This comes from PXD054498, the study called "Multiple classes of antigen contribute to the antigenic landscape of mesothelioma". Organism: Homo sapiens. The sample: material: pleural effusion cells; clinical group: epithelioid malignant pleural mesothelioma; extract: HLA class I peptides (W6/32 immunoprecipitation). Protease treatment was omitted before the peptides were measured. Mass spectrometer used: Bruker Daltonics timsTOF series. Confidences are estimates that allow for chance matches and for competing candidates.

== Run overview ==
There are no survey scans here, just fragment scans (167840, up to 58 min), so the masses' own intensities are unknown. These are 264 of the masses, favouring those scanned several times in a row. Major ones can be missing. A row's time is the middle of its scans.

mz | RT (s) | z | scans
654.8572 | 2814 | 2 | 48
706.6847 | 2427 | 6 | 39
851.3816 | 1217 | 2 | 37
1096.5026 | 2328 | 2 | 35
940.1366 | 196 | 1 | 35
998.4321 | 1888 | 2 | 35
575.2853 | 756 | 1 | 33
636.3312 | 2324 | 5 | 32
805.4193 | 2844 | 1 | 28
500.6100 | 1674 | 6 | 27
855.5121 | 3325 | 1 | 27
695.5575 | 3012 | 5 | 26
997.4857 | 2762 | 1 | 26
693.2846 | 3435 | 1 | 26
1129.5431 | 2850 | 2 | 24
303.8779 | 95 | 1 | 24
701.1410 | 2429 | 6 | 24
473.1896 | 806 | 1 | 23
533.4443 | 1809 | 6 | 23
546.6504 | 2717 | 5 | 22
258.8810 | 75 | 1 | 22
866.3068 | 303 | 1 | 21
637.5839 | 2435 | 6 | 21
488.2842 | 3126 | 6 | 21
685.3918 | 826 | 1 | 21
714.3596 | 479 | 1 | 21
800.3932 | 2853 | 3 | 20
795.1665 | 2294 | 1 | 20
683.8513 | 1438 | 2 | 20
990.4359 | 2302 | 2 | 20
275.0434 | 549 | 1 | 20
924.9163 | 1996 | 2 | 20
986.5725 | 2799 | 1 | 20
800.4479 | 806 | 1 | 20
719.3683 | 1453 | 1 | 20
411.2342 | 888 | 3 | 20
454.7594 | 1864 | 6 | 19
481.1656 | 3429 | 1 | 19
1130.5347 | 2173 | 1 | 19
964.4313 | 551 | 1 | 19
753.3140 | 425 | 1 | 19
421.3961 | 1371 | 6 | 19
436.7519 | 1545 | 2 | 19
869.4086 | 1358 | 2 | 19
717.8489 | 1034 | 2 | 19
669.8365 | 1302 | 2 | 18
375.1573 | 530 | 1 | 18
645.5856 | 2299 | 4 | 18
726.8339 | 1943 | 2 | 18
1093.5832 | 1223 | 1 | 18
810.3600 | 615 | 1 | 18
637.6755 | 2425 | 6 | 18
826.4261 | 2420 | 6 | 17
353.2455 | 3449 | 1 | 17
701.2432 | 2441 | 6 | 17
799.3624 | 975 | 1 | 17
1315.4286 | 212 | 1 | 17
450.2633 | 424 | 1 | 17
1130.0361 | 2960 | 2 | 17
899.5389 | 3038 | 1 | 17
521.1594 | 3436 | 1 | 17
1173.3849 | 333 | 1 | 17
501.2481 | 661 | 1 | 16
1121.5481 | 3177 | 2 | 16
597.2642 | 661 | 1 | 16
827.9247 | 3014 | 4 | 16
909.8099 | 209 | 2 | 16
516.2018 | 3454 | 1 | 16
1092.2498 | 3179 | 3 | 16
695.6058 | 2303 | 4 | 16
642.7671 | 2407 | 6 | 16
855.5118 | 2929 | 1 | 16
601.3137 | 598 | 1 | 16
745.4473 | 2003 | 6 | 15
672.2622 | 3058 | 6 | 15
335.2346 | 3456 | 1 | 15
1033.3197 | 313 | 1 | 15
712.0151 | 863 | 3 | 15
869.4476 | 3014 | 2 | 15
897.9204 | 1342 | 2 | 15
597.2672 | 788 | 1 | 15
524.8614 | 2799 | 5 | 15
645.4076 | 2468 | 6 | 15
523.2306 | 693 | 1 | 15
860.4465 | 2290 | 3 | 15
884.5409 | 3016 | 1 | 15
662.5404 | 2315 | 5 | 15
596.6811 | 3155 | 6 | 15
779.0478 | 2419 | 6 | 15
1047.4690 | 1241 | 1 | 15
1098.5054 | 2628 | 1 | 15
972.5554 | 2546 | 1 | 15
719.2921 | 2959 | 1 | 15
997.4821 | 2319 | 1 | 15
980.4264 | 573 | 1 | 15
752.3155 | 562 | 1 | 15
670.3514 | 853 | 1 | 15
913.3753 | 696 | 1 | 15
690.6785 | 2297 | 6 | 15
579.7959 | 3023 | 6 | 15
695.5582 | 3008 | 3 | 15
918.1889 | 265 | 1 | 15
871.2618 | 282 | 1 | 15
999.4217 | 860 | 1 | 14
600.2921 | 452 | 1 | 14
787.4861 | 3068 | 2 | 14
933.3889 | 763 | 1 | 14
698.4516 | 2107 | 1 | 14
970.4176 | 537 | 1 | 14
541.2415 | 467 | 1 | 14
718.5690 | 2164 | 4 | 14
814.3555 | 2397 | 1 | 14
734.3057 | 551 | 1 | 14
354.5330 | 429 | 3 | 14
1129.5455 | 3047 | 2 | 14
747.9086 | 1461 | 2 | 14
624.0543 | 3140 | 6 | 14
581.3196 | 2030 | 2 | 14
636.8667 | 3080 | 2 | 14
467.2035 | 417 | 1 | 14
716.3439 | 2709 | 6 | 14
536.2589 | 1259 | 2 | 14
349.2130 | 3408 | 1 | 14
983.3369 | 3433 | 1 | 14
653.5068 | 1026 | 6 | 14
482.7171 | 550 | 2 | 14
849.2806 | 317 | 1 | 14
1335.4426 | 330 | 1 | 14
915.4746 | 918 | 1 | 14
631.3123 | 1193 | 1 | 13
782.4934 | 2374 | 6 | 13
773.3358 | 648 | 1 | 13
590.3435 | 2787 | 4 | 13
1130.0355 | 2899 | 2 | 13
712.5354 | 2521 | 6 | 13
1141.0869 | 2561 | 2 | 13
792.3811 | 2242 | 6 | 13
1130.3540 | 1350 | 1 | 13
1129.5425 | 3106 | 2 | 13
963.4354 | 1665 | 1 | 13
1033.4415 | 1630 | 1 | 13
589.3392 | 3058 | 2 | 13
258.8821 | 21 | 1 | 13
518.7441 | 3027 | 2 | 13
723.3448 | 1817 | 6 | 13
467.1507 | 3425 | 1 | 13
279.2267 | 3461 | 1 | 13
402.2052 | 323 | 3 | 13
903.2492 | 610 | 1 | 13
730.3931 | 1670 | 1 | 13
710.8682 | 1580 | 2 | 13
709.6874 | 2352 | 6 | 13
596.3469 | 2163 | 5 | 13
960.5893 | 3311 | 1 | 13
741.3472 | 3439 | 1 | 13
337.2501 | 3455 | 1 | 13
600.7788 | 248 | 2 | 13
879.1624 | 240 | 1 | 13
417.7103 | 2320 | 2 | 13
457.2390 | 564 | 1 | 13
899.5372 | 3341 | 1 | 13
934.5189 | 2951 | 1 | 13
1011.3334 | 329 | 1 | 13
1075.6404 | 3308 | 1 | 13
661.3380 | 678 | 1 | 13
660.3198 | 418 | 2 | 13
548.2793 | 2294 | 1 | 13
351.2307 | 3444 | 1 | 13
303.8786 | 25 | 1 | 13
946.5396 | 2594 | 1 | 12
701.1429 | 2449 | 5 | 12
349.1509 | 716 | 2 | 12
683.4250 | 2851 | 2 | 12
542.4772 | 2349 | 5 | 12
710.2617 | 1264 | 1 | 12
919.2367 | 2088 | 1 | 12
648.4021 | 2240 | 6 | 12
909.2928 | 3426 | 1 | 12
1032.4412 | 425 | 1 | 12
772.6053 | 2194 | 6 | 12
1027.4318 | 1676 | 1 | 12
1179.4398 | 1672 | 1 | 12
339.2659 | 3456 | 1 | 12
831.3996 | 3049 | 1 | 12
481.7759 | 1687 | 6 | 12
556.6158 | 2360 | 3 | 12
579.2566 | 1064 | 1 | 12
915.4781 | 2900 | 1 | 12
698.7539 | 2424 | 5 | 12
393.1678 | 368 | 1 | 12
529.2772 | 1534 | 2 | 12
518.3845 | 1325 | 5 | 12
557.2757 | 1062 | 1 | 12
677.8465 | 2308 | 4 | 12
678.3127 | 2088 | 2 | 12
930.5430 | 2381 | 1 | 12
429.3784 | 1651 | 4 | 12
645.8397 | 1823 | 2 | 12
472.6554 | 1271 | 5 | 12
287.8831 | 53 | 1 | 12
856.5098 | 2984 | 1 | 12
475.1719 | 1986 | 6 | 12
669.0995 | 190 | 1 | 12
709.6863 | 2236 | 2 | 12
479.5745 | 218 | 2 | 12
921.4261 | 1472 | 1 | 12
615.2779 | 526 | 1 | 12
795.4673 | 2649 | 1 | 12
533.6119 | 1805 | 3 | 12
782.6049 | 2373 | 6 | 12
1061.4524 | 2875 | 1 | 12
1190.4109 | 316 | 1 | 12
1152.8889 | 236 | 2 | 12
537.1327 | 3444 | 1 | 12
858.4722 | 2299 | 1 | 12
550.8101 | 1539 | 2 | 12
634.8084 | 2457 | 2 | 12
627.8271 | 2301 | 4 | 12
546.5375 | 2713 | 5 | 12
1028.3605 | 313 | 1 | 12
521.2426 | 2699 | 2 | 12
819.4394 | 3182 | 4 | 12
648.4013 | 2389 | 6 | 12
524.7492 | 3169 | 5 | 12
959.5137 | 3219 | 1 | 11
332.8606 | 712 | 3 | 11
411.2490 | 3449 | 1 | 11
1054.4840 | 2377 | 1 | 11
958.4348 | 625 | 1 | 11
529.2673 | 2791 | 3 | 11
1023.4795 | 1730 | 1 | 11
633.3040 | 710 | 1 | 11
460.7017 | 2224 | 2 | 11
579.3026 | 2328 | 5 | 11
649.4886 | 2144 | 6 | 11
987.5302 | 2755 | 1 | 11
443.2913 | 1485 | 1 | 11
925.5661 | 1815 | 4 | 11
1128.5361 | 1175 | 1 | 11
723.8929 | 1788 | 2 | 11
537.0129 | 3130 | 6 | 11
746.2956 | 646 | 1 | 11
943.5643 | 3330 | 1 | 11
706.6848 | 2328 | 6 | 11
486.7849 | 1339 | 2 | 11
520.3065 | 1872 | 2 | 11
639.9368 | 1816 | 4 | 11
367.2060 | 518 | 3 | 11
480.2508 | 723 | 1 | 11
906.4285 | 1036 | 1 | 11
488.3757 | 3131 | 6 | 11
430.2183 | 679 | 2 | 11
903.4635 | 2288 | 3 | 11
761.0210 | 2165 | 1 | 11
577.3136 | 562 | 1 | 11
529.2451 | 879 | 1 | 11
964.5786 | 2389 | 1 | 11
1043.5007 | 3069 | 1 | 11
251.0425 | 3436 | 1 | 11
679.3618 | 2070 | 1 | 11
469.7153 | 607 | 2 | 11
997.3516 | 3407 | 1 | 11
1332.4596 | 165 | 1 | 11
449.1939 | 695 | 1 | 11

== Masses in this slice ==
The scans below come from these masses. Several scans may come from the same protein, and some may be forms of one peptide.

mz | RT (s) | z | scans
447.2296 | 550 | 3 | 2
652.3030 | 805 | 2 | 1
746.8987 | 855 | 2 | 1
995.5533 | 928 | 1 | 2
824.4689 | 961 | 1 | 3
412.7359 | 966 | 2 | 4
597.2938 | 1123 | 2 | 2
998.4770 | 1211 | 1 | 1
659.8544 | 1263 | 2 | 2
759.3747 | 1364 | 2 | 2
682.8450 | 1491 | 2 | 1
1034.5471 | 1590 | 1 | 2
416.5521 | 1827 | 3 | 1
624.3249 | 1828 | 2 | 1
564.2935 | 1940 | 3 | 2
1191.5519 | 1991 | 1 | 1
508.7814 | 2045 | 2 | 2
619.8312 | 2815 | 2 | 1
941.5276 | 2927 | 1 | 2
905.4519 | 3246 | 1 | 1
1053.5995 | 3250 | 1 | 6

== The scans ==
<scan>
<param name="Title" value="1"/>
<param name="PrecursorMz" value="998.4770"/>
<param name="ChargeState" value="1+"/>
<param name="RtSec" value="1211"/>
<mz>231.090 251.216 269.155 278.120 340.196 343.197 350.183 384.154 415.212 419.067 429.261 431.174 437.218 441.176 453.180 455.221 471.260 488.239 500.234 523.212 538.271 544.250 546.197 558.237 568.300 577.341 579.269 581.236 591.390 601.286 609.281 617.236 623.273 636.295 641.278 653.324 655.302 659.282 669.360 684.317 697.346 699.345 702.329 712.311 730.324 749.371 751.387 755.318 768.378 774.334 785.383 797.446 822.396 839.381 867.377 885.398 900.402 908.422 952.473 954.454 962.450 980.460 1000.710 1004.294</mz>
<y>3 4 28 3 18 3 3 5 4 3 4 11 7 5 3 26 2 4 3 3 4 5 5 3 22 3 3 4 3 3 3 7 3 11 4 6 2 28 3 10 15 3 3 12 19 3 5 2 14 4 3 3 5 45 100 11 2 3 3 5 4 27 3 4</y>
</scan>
Assignment: TEAEIDAHL
Posterior probability: 0.99
Peak annotations: 231.090 (b2+), 269.155 (y2+), 340.196 (y3+), 431.174 (b4+), 437.218 (y4-H2O+), 455.221 (y4+), 544.250 (b5+), 568.300 (y5+), 641.278 (b6-H2O+), 659.282 (b6+), 697.346 (y6+), 702.329 (a7+), 712.311 (b7-H2O+), 730.324 (b7+), 768.378 (y7+), 839.381 (a8+), 867.377 (b8+), 980.460 (parent-H2O+)

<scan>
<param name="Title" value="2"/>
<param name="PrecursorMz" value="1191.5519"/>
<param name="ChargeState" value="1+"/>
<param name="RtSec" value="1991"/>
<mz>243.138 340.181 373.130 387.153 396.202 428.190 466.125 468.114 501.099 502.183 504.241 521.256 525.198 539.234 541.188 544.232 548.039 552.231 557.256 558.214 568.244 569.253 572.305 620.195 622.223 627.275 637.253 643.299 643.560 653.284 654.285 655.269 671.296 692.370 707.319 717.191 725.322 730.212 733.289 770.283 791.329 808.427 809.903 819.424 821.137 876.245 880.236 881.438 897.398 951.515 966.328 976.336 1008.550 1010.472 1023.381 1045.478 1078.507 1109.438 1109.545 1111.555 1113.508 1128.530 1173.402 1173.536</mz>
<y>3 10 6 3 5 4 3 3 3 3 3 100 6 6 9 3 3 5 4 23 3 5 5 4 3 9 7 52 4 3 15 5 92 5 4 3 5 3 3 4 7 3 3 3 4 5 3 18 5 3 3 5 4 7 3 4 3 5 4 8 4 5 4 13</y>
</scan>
Assignment: NEEQGIPLEY
Posterior probability: 0.99
Peak annotations: 340.181 (PLE internal), 373.130 (b3+), 387.153 (EEQ internal), 521.256 (y4+), 541.188 (b5-NH3+), 558.214 (b5+), 643.299 (a6+), 653.284 (b6-H2O+), 654.285 (b6-NH3+), 671.296 (b6+), 819.424 (y7+), 881.438 (b8+), 1010.472 (b9+), 1173.536 (parent-H2O+)

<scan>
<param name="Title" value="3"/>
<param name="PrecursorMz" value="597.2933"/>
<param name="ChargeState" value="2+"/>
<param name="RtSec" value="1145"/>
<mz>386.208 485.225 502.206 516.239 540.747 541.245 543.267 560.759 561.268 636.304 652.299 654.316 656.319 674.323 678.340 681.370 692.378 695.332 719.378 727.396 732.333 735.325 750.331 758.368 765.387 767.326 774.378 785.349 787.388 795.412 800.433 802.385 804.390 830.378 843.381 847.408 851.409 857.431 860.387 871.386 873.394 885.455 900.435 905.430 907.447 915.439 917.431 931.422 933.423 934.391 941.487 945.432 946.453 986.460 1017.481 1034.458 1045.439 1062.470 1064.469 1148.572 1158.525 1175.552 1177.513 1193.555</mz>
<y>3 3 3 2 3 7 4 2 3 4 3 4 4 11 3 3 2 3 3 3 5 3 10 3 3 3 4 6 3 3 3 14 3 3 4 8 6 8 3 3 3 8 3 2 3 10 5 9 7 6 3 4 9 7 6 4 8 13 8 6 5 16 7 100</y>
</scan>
Assignment: unassigned

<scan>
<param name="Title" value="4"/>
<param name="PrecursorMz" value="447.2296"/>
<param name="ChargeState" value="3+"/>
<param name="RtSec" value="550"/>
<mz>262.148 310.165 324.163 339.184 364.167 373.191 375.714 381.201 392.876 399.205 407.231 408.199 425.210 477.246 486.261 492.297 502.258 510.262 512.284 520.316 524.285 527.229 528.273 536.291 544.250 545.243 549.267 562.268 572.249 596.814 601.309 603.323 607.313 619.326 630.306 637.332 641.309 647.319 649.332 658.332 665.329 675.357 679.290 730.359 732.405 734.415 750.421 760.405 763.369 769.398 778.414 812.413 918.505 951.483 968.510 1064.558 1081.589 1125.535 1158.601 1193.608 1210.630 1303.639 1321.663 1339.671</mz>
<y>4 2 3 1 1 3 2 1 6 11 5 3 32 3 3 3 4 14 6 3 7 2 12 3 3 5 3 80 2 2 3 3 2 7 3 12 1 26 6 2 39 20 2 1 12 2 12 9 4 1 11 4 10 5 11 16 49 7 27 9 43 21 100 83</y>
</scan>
Assignment: EELRHIHSRY
Posterior probability: 0.99
Peak annotations: 324.163 (b5-H2O++), 381.201 (b6-NH3++), 425.210 (y3+), 510.262 (b4-H2O+), 528.273 (b4+), 536.291 (ELRH internal), 544.250 (y4-H2O+), 545.243 (y4-NH3+), 562.268 (y4+), 596.814 (y9-H2O++), 637.332 (a5+), 647.319 (b5-H2O+), 658.332 (y5-NH3+), 665.329 (b5+), 675.357 (y5+), 750.421 (a6+), 760.405 (b6-H2O+), 778.414 (b6+), 812.413 (y6+), 951.483 (y7-NH3+), 968.510 (y7+), 1064.558 (y8-NH3+), 1081.589 (y8+), 1158.601 (b9+), 1193.608 (y9-NH3+), 1210.630 (y9+), 1339.671 (parent+)

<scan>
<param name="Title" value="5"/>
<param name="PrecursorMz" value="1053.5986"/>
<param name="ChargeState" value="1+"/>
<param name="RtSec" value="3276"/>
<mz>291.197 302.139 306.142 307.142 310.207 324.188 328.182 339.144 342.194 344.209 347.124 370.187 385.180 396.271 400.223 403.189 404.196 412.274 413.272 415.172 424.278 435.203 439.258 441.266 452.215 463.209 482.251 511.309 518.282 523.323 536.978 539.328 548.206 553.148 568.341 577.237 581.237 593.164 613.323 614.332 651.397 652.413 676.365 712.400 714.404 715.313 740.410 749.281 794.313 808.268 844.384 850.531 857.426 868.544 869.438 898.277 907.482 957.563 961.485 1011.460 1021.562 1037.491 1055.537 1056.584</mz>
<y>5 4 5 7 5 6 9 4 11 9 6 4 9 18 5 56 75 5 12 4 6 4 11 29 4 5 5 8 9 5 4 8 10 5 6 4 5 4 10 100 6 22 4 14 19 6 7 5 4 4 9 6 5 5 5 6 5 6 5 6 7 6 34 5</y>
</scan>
Assignment: EVIVPLPTW
Posterior probability: 0.99
Peak annotations: 306.142 (y2+), 342.194 (b3+), 385.180 (y3-H2O+), 403.189 (y3+), 413.272 (a4+), 441.266 (b4+), 613.323 (y5+), 651.397 (b6+), 712.400 (y6+)

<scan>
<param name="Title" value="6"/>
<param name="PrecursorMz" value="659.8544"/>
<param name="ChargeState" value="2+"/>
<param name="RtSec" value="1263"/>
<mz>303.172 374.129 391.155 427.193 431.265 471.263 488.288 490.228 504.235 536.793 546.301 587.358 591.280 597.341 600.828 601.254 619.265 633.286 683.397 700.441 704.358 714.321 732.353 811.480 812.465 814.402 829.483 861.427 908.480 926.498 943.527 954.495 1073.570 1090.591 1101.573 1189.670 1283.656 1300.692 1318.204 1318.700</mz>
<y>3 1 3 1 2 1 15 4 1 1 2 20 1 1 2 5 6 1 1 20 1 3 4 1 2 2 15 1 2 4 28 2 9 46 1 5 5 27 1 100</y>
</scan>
Assignment: EVFNELVGKQR
Posterior probability: 0.99
Peak annotations: 303.172 (y2+), 391.155 (FNE internal), 431.265 (y3+), 471.263 (y4-NH3+), 488.288 (y4+), 490.228 (b4+), 504.235 (FNEL internal), 536.793 (y9-H2O++), 587.358 (y5+), 591.280 (a5+), 601.254 (b5-H2O+), 619.265 (b5+), 700.441 (y6+), 704.358 (a6+), 732.353 (b6+), 811.480 (y7-H2O+), 812.465 (y7-NH3+), 814.402 (b7-NH3+), 829.483 (y7+), 926.498 (y8-NH3+), 943.527 (y8+), 1073.570 (y9-NH3+), 1090.591 (y9+), 1189.670 (y10+), 1318.700 (parent+)

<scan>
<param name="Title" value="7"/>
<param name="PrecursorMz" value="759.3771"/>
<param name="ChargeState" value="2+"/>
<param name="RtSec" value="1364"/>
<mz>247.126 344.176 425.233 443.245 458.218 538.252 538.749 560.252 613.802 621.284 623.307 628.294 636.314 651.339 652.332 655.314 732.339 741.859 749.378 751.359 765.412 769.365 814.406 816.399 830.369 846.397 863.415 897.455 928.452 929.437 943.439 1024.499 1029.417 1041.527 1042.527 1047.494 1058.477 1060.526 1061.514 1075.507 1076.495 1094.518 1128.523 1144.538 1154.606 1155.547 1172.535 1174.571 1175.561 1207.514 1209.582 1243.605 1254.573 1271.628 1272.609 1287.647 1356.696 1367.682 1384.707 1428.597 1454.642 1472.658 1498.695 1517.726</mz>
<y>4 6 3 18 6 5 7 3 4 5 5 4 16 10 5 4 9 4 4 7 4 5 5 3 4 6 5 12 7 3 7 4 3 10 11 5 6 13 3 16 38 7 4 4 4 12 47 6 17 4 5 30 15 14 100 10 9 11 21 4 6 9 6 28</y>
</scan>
Assignment: unknown

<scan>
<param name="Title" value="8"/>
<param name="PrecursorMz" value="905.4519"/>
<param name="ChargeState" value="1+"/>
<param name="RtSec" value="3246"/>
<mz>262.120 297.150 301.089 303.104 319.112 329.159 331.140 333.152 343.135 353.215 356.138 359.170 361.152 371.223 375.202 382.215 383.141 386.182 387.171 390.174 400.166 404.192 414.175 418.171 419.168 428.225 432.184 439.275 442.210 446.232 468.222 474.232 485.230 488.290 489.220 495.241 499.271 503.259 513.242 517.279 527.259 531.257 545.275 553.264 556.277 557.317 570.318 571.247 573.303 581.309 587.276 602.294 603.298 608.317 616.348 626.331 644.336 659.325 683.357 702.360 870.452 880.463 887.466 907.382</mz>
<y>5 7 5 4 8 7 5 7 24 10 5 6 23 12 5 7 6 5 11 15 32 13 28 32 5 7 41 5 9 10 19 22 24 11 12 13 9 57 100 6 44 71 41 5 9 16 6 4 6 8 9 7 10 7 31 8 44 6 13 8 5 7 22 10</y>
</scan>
Assignment: AVCGSLIGW
Posterior probability: 0.99
Peak annotations: 262.120 (y2+), 331.140 (b4+), 361.152 (CGSL internal), 371.223 (GSLI internal), 375.202 (y3+), 390.174 (a5+), 400.166 (b5-H2O+), 418.171 (b5+), 419.168 (b5+ M+1), 488.290 (y4+), 503.259 (a6+), 513.242 (b6-H2O+), 531.257 (b6+), 557.317 (y5-H2O+), 616.348 (a7+), 626.331 (b7-H2O+), 644.336 (b7+), 683.357 (b8-H2O+), 887.466 (parent-H2O+)

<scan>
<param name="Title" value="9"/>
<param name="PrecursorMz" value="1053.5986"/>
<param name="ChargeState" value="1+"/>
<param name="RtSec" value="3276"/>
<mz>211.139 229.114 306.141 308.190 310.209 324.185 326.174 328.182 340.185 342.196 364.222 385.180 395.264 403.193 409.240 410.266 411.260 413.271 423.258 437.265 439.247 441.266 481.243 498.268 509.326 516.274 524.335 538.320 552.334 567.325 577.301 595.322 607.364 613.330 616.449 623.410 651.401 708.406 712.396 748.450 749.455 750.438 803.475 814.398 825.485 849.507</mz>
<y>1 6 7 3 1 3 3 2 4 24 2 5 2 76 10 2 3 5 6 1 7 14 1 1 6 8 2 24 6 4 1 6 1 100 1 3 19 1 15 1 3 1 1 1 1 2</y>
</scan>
Same precursor as scan 5 and at about the same time. The peaks in common include that scan's b3+, b4+, b6+, y2+, y3+, y5+ and y6+.
Assignment: EVIVPLPTW
Posterior probability: 0.99
Peak annotations: 211.139 (PL internal), 229.114 (b2+), 306.141 (y2+), 308.190 (PLP internal), 310.209 (IVP internal), 342.196 (b3+), 385.180 (y3-H2O+), 403.193 (y3+), 409.240 (PLPT internal), 413.271 (a4+), 423.258 (b4-H2O+), 441.266 (b4+), 498.268 (y4-H2O+), 516.274 (y4+), 538.320 (b5+), 595.322 (y5-H2O+), 613.330 (y5+), 623.410 (a6+), 651.401 (b6+), 712.396 (y6+), 748.450 (b7+), 825.485 (y7+), 849.507 (b8+)

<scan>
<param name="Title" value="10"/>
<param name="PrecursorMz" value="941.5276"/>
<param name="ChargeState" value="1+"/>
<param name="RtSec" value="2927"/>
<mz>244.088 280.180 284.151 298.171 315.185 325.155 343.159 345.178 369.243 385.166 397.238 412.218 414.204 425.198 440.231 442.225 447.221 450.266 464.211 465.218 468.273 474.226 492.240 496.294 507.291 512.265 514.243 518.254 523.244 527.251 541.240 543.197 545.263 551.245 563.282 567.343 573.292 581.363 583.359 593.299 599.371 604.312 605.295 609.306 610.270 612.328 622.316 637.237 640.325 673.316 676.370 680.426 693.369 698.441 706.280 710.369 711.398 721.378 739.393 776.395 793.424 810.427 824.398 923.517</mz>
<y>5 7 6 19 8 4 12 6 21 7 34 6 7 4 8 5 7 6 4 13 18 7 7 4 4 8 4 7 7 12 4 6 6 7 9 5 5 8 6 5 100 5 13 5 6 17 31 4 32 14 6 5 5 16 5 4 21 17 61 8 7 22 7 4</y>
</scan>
Assignment: DQVPSLVAL
Posterior probability: 0.99
Peak annotations: 244.088 (b2+), 298.171 (PSL internal), 343.159 (b3+), 397.238 (VPSL internal), 412.218 (QVPS internal), 468.273 (PSLVA internal), 581.363 (y6-H2O+), 599.371 (y6+), 612.328 (a6+), 622.316 (b6-H2O+), 640.325 (b6+), 680.426 (y7-H2O+), 698.441 (y7+), 711.398 (a7+), 721.378 (b7-H2O+), 739.393 (b7+), 810.427 (b8+), 923.517 (parent-H2O+)

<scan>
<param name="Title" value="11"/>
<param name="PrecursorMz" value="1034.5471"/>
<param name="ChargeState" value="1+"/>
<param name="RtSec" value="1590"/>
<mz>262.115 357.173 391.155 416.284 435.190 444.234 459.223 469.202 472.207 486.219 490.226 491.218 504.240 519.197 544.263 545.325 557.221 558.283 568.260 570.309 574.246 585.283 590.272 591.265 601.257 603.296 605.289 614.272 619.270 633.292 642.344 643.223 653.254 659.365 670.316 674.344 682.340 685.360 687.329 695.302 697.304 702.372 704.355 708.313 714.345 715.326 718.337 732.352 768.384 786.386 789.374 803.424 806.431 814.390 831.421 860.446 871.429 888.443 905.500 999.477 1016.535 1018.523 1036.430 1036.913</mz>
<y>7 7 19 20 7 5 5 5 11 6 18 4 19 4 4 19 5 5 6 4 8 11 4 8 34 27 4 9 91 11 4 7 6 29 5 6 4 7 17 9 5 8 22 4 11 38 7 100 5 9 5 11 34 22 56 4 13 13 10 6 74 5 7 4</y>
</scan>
Compared with scan 6, the neutral mass is about 284.15 Da lighter. Shared peaks include scan 6's b4+, b5+ and b6+. Shifted by that mass: scan 6's y6+ to 416.284 (y4+ here), y7+ to 545.325 (y5+ here), y8+ to 659.365 (y6+ here), y9+ to 806.431 (y7+ here), y10+ to 905.500 (y8+ here).
Assignment: EVFNELVGK
Posterior probability: 0.99
Peak annotations: 262.115 (FN internal), 357.173 (NEL internal), 391.155 (FNE internal), 416.284 (y4+), 472.207 (b4-H2O+), 490.226 (b4+), 504.240 (FNEL internal), 545.325 (y5+), 591.265 (a5+), 601.257 (b5-H2O+), 619.270 (b5+), 642.344 (y6-NH3+), 659.365 (y6+), 704.355 (a6+), 714.345 (b6-H2O+), 715.326 (b6-NH3+), 732.352 (b6+), 803.424 (a7+), 806.431 (y7+), 814.390 (b7-NH3+), 831.421 (b7+), 860.446 (a8+), 871.429 (b8-NH3+), 888.443 (b8+), 905.500 (y8+), 1016.535 (parent-H2O+)

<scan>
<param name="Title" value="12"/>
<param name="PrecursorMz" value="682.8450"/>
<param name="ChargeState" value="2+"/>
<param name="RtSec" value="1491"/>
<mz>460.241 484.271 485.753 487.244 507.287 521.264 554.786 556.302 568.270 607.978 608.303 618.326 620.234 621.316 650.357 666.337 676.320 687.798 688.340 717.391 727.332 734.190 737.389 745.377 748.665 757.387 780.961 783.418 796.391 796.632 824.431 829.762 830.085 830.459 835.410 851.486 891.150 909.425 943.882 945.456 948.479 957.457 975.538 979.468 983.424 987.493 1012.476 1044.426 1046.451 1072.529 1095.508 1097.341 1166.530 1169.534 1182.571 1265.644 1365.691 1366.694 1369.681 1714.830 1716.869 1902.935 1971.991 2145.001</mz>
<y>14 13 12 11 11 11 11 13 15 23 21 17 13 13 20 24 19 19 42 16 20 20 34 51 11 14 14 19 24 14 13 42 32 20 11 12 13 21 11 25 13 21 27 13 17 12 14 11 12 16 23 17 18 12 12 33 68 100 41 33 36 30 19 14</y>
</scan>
Assignment: no peptide assigned

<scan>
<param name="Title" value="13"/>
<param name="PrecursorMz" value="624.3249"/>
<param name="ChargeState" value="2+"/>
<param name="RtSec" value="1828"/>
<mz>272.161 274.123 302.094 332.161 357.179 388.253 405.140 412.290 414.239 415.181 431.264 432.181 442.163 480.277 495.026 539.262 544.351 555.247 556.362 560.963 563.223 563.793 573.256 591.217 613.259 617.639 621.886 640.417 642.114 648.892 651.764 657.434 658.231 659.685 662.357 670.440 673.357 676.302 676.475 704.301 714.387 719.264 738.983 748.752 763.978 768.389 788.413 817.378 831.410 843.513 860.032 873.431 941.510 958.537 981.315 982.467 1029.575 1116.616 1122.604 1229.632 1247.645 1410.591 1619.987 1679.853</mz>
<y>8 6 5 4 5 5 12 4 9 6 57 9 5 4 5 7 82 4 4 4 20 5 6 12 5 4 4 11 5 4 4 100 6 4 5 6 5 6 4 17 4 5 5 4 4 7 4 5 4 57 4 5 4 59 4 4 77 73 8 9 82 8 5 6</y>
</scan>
Assignment: MSADWLIGKAR
Posterior probability: 0.99
Peak annotations: 405.140 (b4+), 412.290 (LIGK internal), 414.239 (y4-NH3+), 431.264 (y4+), 544.351 (y5+), 563.223 (a5+), 591.217 (b5+), 657.434 (y6+), 676.302 (a6+), 704.301 (b6+), 817.378 (b7+), 843.513 (y7+), 941.510 (y8-NH3+), 958.537 (y8+), 1029.575 (y9+), 1247.645 (parent+)

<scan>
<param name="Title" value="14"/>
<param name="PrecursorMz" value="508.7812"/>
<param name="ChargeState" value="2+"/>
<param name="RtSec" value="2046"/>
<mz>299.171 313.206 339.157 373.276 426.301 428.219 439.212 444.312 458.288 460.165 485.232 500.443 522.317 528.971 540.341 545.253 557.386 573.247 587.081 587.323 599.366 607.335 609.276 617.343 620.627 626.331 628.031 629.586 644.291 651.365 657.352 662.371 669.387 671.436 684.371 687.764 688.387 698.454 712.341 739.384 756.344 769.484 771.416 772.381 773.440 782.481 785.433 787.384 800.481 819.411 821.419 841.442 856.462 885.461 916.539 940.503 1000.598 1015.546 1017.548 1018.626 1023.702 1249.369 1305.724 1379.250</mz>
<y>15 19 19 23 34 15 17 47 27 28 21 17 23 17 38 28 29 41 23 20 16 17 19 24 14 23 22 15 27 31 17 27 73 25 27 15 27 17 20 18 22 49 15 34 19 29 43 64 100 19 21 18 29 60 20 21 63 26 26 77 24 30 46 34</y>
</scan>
Assignment: SEENLAKLI
Posterior probability: 0.99
Peak annotations: 299.171 (NLA internal), 373.276 (y3+), 426.301 (y4-H2O+), 444.312 (y4+), 460.165 (b4+), 545.253 (a5+), 557.386 (y5+), 573.247 (b5+), 644.291 (b6+), 671.436 (y6+), 772.381 (b7+), 782.481 (y7-H2O+), 800.481 (y7+), 885.461 (b8+)

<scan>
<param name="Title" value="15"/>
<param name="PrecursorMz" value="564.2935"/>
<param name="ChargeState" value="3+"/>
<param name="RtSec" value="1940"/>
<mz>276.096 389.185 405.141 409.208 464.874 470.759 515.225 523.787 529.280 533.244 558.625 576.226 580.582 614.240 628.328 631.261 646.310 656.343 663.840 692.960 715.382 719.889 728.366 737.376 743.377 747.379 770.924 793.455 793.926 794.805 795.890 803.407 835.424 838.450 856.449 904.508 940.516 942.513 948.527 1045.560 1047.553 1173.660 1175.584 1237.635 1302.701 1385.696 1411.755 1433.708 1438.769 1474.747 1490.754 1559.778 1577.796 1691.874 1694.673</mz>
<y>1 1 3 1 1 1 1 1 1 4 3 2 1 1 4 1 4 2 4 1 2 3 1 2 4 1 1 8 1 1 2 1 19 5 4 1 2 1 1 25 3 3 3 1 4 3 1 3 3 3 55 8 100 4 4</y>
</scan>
Assignment: ISGMEKPLPLRTDFS
Posterior probability: 0.99
Peak annotations: 276.096 (SGM internal), 389.185 (b4+), 405.141 (SGME internal), 409.208 (y7-H2O++), 558.625 (parent-NH3+++), 628.328 (b6-H2O+), 646.310 (b6+), 715.382 (a7+), 719.889 (b13++), 737.376 (y13-NH3++), 743.377 (b7+), 835.424 (y7+), 838.450 (b8-H2O+), 856.449 (b8+), 948.527 (y8+), 1045.560 (y9+), 1173.660 (y10+), 1302.701 (y11+), 1433.708 (y12+), 1438.769 (b13+), 1490.754 (y13+), 1559.778 (y14-H2O+), 1577.796 (y14+)

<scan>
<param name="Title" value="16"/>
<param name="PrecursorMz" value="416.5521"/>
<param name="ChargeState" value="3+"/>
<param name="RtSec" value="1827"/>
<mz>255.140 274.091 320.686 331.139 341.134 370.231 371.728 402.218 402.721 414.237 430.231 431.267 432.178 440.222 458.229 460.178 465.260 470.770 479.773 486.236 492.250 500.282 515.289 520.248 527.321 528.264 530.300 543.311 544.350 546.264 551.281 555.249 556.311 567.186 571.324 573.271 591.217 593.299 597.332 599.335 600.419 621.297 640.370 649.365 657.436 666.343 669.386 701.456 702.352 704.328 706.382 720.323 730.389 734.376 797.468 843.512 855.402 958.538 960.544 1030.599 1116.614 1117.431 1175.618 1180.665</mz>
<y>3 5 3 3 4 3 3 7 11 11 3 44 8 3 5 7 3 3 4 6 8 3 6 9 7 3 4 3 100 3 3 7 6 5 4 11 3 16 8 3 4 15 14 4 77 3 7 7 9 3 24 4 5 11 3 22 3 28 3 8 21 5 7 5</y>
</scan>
Same neutral mass as scan 13, at another charge and at about the same time. Shared peaks include scan 13's b5+, y4+, y5+, y6+, y7+ and y8+.
Assignment: MSADWLIGKAR
Posterior probability: 0.99
Peak annotations: 414.237 (y4-NH3+), 431.267 (y4+), 460.178 (SADW internal), 470.770 (y8-H2O++), 479.773 (y8++), 486.236 (ADWL internal), 515.289 (y9++), 527.321 (y5-NH3+), 528.264 (b10-H2O++), 544.350 (y5+), 591.217 (b5+), 657.436 (y6+), 843.512 (y7+), 958.538 (y8+), 1116.614 (y10+)

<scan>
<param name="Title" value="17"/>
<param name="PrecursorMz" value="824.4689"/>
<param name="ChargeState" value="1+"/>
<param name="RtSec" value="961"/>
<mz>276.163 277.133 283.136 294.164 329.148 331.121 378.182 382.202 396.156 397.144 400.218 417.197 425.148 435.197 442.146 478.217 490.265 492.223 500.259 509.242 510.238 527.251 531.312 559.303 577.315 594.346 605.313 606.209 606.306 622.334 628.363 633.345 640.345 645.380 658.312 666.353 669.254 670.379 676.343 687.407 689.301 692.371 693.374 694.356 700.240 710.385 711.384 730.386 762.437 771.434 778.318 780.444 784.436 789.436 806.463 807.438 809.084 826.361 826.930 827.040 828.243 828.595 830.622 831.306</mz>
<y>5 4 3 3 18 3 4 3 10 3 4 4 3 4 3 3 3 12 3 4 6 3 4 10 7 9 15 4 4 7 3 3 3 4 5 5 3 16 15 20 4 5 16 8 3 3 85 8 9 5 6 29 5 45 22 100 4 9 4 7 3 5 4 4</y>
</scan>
Assignment: HRGTGIAL
Posterior probability: 0.80
Also possible: HRLGGTAL, probability 0.10; HRQSILA, probability 0.05
Peak annotations, taking the likeliest candidate: 294.164 (b2+), 435.197 (b4-NH3+), 492.223 (b5-NH3+), 531.312 (y6+), 594.346 (a6+), 605.313 (b6-NH3+), 606.306 (b6-NH3+ M+1), 622.334 (b6+), 670.379 (y7-NH3+), 676.343 (b7-NH3+), 687.407 (y7+), 693.374 (b7+), 806.463 (parent-H2O+), 807.438 (parent-NH3+)

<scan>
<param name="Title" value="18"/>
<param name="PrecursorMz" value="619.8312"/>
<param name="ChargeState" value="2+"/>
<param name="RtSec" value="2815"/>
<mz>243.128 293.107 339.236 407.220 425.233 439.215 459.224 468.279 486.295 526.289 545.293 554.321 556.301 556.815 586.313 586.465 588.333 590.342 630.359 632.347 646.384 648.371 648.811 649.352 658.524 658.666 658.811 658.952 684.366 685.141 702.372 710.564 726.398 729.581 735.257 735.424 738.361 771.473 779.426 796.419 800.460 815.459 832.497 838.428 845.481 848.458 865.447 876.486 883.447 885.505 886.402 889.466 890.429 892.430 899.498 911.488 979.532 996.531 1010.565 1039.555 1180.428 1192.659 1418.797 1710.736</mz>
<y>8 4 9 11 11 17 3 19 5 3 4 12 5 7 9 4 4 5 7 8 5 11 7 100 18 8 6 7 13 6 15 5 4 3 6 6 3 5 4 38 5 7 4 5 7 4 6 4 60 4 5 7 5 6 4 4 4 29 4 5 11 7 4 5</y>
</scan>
Assignment: ELISFPLKEY
Posterior probability: 0.99
Peak annotations: 243.128 (b2+), 293.107 (y2-H2O+), 339.236 (PLK internal), 425.233 (b4-H2O+), 439.215 (y3+), 468.279 (PLKE internal), 649.352 (y5+), 796.419 (y6+), 800.460 (b7+), 865.447 (y7-H2O+), 883.447 (y7+), 996.531 (y8+)

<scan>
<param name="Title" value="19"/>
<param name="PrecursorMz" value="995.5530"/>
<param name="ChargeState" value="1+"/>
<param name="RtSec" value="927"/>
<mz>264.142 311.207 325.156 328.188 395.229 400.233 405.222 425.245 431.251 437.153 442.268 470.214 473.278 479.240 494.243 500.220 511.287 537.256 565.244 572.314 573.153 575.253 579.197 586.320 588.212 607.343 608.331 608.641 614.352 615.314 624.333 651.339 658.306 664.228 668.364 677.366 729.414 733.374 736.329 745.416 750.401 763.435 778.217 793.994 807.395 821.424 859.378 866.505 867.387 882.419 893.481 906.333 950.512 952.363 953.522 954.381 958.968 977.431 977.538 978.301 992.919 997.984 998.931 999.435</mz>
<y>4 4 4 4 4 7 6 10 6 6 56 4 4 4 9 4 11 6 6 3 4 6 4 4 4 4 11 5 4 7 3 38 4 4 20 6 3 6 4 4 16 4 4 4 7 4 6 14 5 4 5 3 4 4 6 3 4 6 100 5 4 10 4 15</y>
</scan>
Assignment: EVVPEPVAR
Posterior probability: 0.99
Peak annotations: 328.188 (b3+), 425.245 (b4+), 442.268 (y4+), 651.339 (b6+), 668.364 (y6+), 750.401 (b7+), 821.424 (b8+), 866.505 (y8+), 977.538 (parent-H2O+)

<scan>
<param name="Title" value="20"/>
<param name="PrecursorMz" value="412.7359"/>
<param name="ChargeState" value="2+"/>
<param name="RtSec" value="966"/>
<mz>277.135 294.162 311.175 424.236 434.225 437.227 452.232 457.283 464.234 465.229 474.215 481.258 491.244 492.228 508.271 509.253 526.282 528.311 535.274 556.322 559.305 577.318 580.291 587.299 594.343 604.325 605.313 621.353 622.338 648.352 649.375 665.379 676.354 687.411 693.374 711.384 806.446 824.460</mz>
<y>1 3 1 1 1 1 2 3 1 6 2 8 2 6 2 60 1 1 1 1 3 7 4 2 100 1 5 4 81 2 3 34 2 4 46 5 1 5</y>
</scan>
Assignment: HRGTGIAL
Posterior probability: 0.99
Peak annotations: 277.135 (b2-NH3+), 294.162 (b2+), 424.236 (a4+), 434.225 (b4-H2O+), 452.232 (b4+), 481.258 (a5+), 491.244 (b5-H2O+), 492.228 (b5-NH3+), 509.253 (b5+), 594.343 (a6+), 604.325 (b6-H2O+), 605.313 (b6-NH3+), 622.338 (b6+), 665.379 (a7+), 676.354 (b7-NH3+), 687.411 (y7+), 693.374 (b7+), 824.460 (parent+)

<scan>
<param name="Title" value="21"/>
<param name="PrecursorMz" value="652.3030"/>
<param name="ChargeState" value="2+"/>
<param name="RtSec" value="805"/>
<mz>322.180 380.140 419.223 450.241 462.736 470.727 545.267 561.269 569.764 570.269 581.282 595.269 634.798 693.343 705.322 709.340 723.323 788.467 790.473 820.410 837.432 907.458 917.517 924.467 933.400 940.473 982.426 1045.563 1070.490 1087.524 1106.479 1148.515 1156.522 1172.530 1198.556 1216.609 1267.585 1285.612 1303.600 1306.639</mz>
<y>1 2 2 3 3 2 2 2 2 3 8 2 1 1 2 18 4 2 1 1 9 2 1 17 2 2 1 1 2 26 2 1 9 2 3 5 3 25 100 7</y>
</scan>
Assignment: SEYSKQMQRF
Posterior probability: 0.99
Peak annotations: 322.180 (y2+), 380.140 (b3+), 419.223 (y6++), 450.241 (y3+), 462.736 (y7++), 569.764 (b9++), 581.282 (y4+), 595.269 (b5+), 705.322 (b6-H2O+), 709.340 (y5+), 723.323 (b6+), 820.410 (y6-NH3+), 837.432 (y6+), 924.467 (y7+), 982.426 (b8+), 1070.490 (y8-NH3+), 1087.524 (y8+), 1198.556 (y9-H2O+), 1303.600 (parent+)

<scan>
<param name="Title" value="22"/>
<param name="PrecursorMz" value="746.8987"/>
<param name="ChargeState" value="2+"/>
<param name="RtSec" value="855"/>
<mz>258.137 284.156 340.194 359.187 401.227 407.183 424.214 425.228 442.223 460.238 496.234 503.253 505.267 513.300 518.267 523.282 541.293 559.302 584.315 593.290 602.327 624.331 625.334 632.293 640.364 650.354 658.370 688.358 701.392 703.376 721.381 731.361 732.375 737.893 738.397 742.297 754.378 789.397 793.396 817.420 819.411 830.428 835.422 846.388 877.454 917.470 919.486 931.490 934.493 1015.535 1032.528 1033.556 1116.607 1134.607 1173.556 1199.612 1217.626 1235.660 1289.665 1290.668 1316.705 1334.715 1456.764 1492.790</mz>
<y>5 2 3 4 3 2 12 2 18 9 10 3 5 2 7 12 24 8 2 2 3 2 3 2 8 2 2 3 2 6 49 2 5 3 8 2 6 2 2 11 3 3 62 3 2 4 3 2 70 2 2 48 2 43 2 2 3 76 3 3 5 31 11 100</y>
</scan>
Assignment: SAVTTVVNPKYEGK
Posterior probability: 0.99
Peak annotations: 258.137 (b3+), 340.194 (NPK internal), 359.187 (b4+), 442.223 (b5-H2O+), 460.238 (b5+), 496.234 (y4+), 503.253 (NPKY internal), 541.293 (b6-H2O+), 559.302 (b6+), 624.331 (y5+), 640.364 (b7-H2O+), 658.370 (b7+), 703.376 (y13++), 721.381 (y6+), 737.893 (parent-H2O++), 738.397 (parent-NH3++), 817.420 (y7-H2O+), 835.422 (y7+), 917.470 (y8-NH3+), 934.493 (y8+), 1015.535 (y9-H2O+), 1033.556 (y9+), 1116.607 (y10-H2O+), 1134.607 (y10+), 1217.626 (y11-H2O+), 1235.660 (y11+), 1289.665 (b12+), 1290.668 (b12+ M+1), 1316.705 (y12-H2O+), 1334.715 (y12+), 1492.790 (parent+)

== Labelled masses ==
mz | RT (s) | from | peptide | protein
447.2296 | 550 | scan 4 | EELRHIHSRY | STING1
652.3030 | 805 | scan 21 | SEYSKQMQRF | HDAC1 (or a close relative)
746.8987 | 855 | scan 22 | SAVTTVVNPKYEGK | ITGB1
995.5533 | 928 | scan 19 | EVVPEPVAR | DCK
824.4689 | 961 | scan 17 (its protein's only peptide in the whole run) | HRGTGIAL (uncertain) | SDHC, if the peptide is right (rests on one peptide)
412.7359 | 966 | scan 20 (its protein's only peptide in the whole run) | HRGTGIAL | SDHC (rests on one peptide)
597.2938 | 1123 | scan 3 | unknown | -
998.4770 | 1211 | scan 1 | TEAEIDAHL | PSMA6
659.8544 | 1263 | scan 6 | EVFNELVGKQR | ITGB1
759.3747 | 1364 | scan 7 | unknown | -
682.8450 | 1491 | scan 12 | unknown | -
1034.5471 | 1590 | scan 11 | EVFNELVGK | ITGB1
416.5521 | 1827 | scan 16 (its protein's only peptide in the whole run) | MSADWLIGKAR | LHFPL2 (rests on one peptide)
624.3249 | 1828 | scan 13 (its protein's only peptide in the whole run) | MSADWLIGKAR | LHFPL2 (rests on one peptide)
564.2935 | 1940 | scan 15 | ISGMEKPLPLRTDFS | STING1
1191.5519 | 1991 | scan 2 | NEEQGIPLEY | DCK
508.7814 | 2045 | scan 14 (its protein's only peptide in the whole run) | SEENLAKLI | STXBP2 (rests on one peptide)
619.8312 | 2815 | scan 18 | ELISFPLKEY | MORC2
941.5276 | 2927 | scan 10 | DQVPSLVAL | ATG16L2
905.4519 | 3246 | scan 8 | AVCGSLIGW | ITGB1
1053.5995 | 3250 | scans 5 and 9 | EVIVPLPTW | MORC2

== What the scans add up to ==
- Scans 2 and 19: 2 peptides of Deoxycytidine kinase (DCK, P27707). These scans cover residues 49-57 and 195-204 of its 260 residues.
- Scans 4 and 15: 2 peptides of Stimulator of interferon genes protein (STING1, Q86WV6). These scans cover residues 68-77 and 365-379 of its 379 residues.
- Scans 5, 9 and 18: 2 peptides of ATPase MORC2 (MORC2, Q9Y6X9). These scans cover residues 142-150 and 941-950 of its 1032 residues.
- Scans 6, 8, 11 and 22: 4 peptides of Integrin beta-1 (ITGB1, P05556). These scans cover residues 230-240, 259-267 and 785-798 of its 798 residues.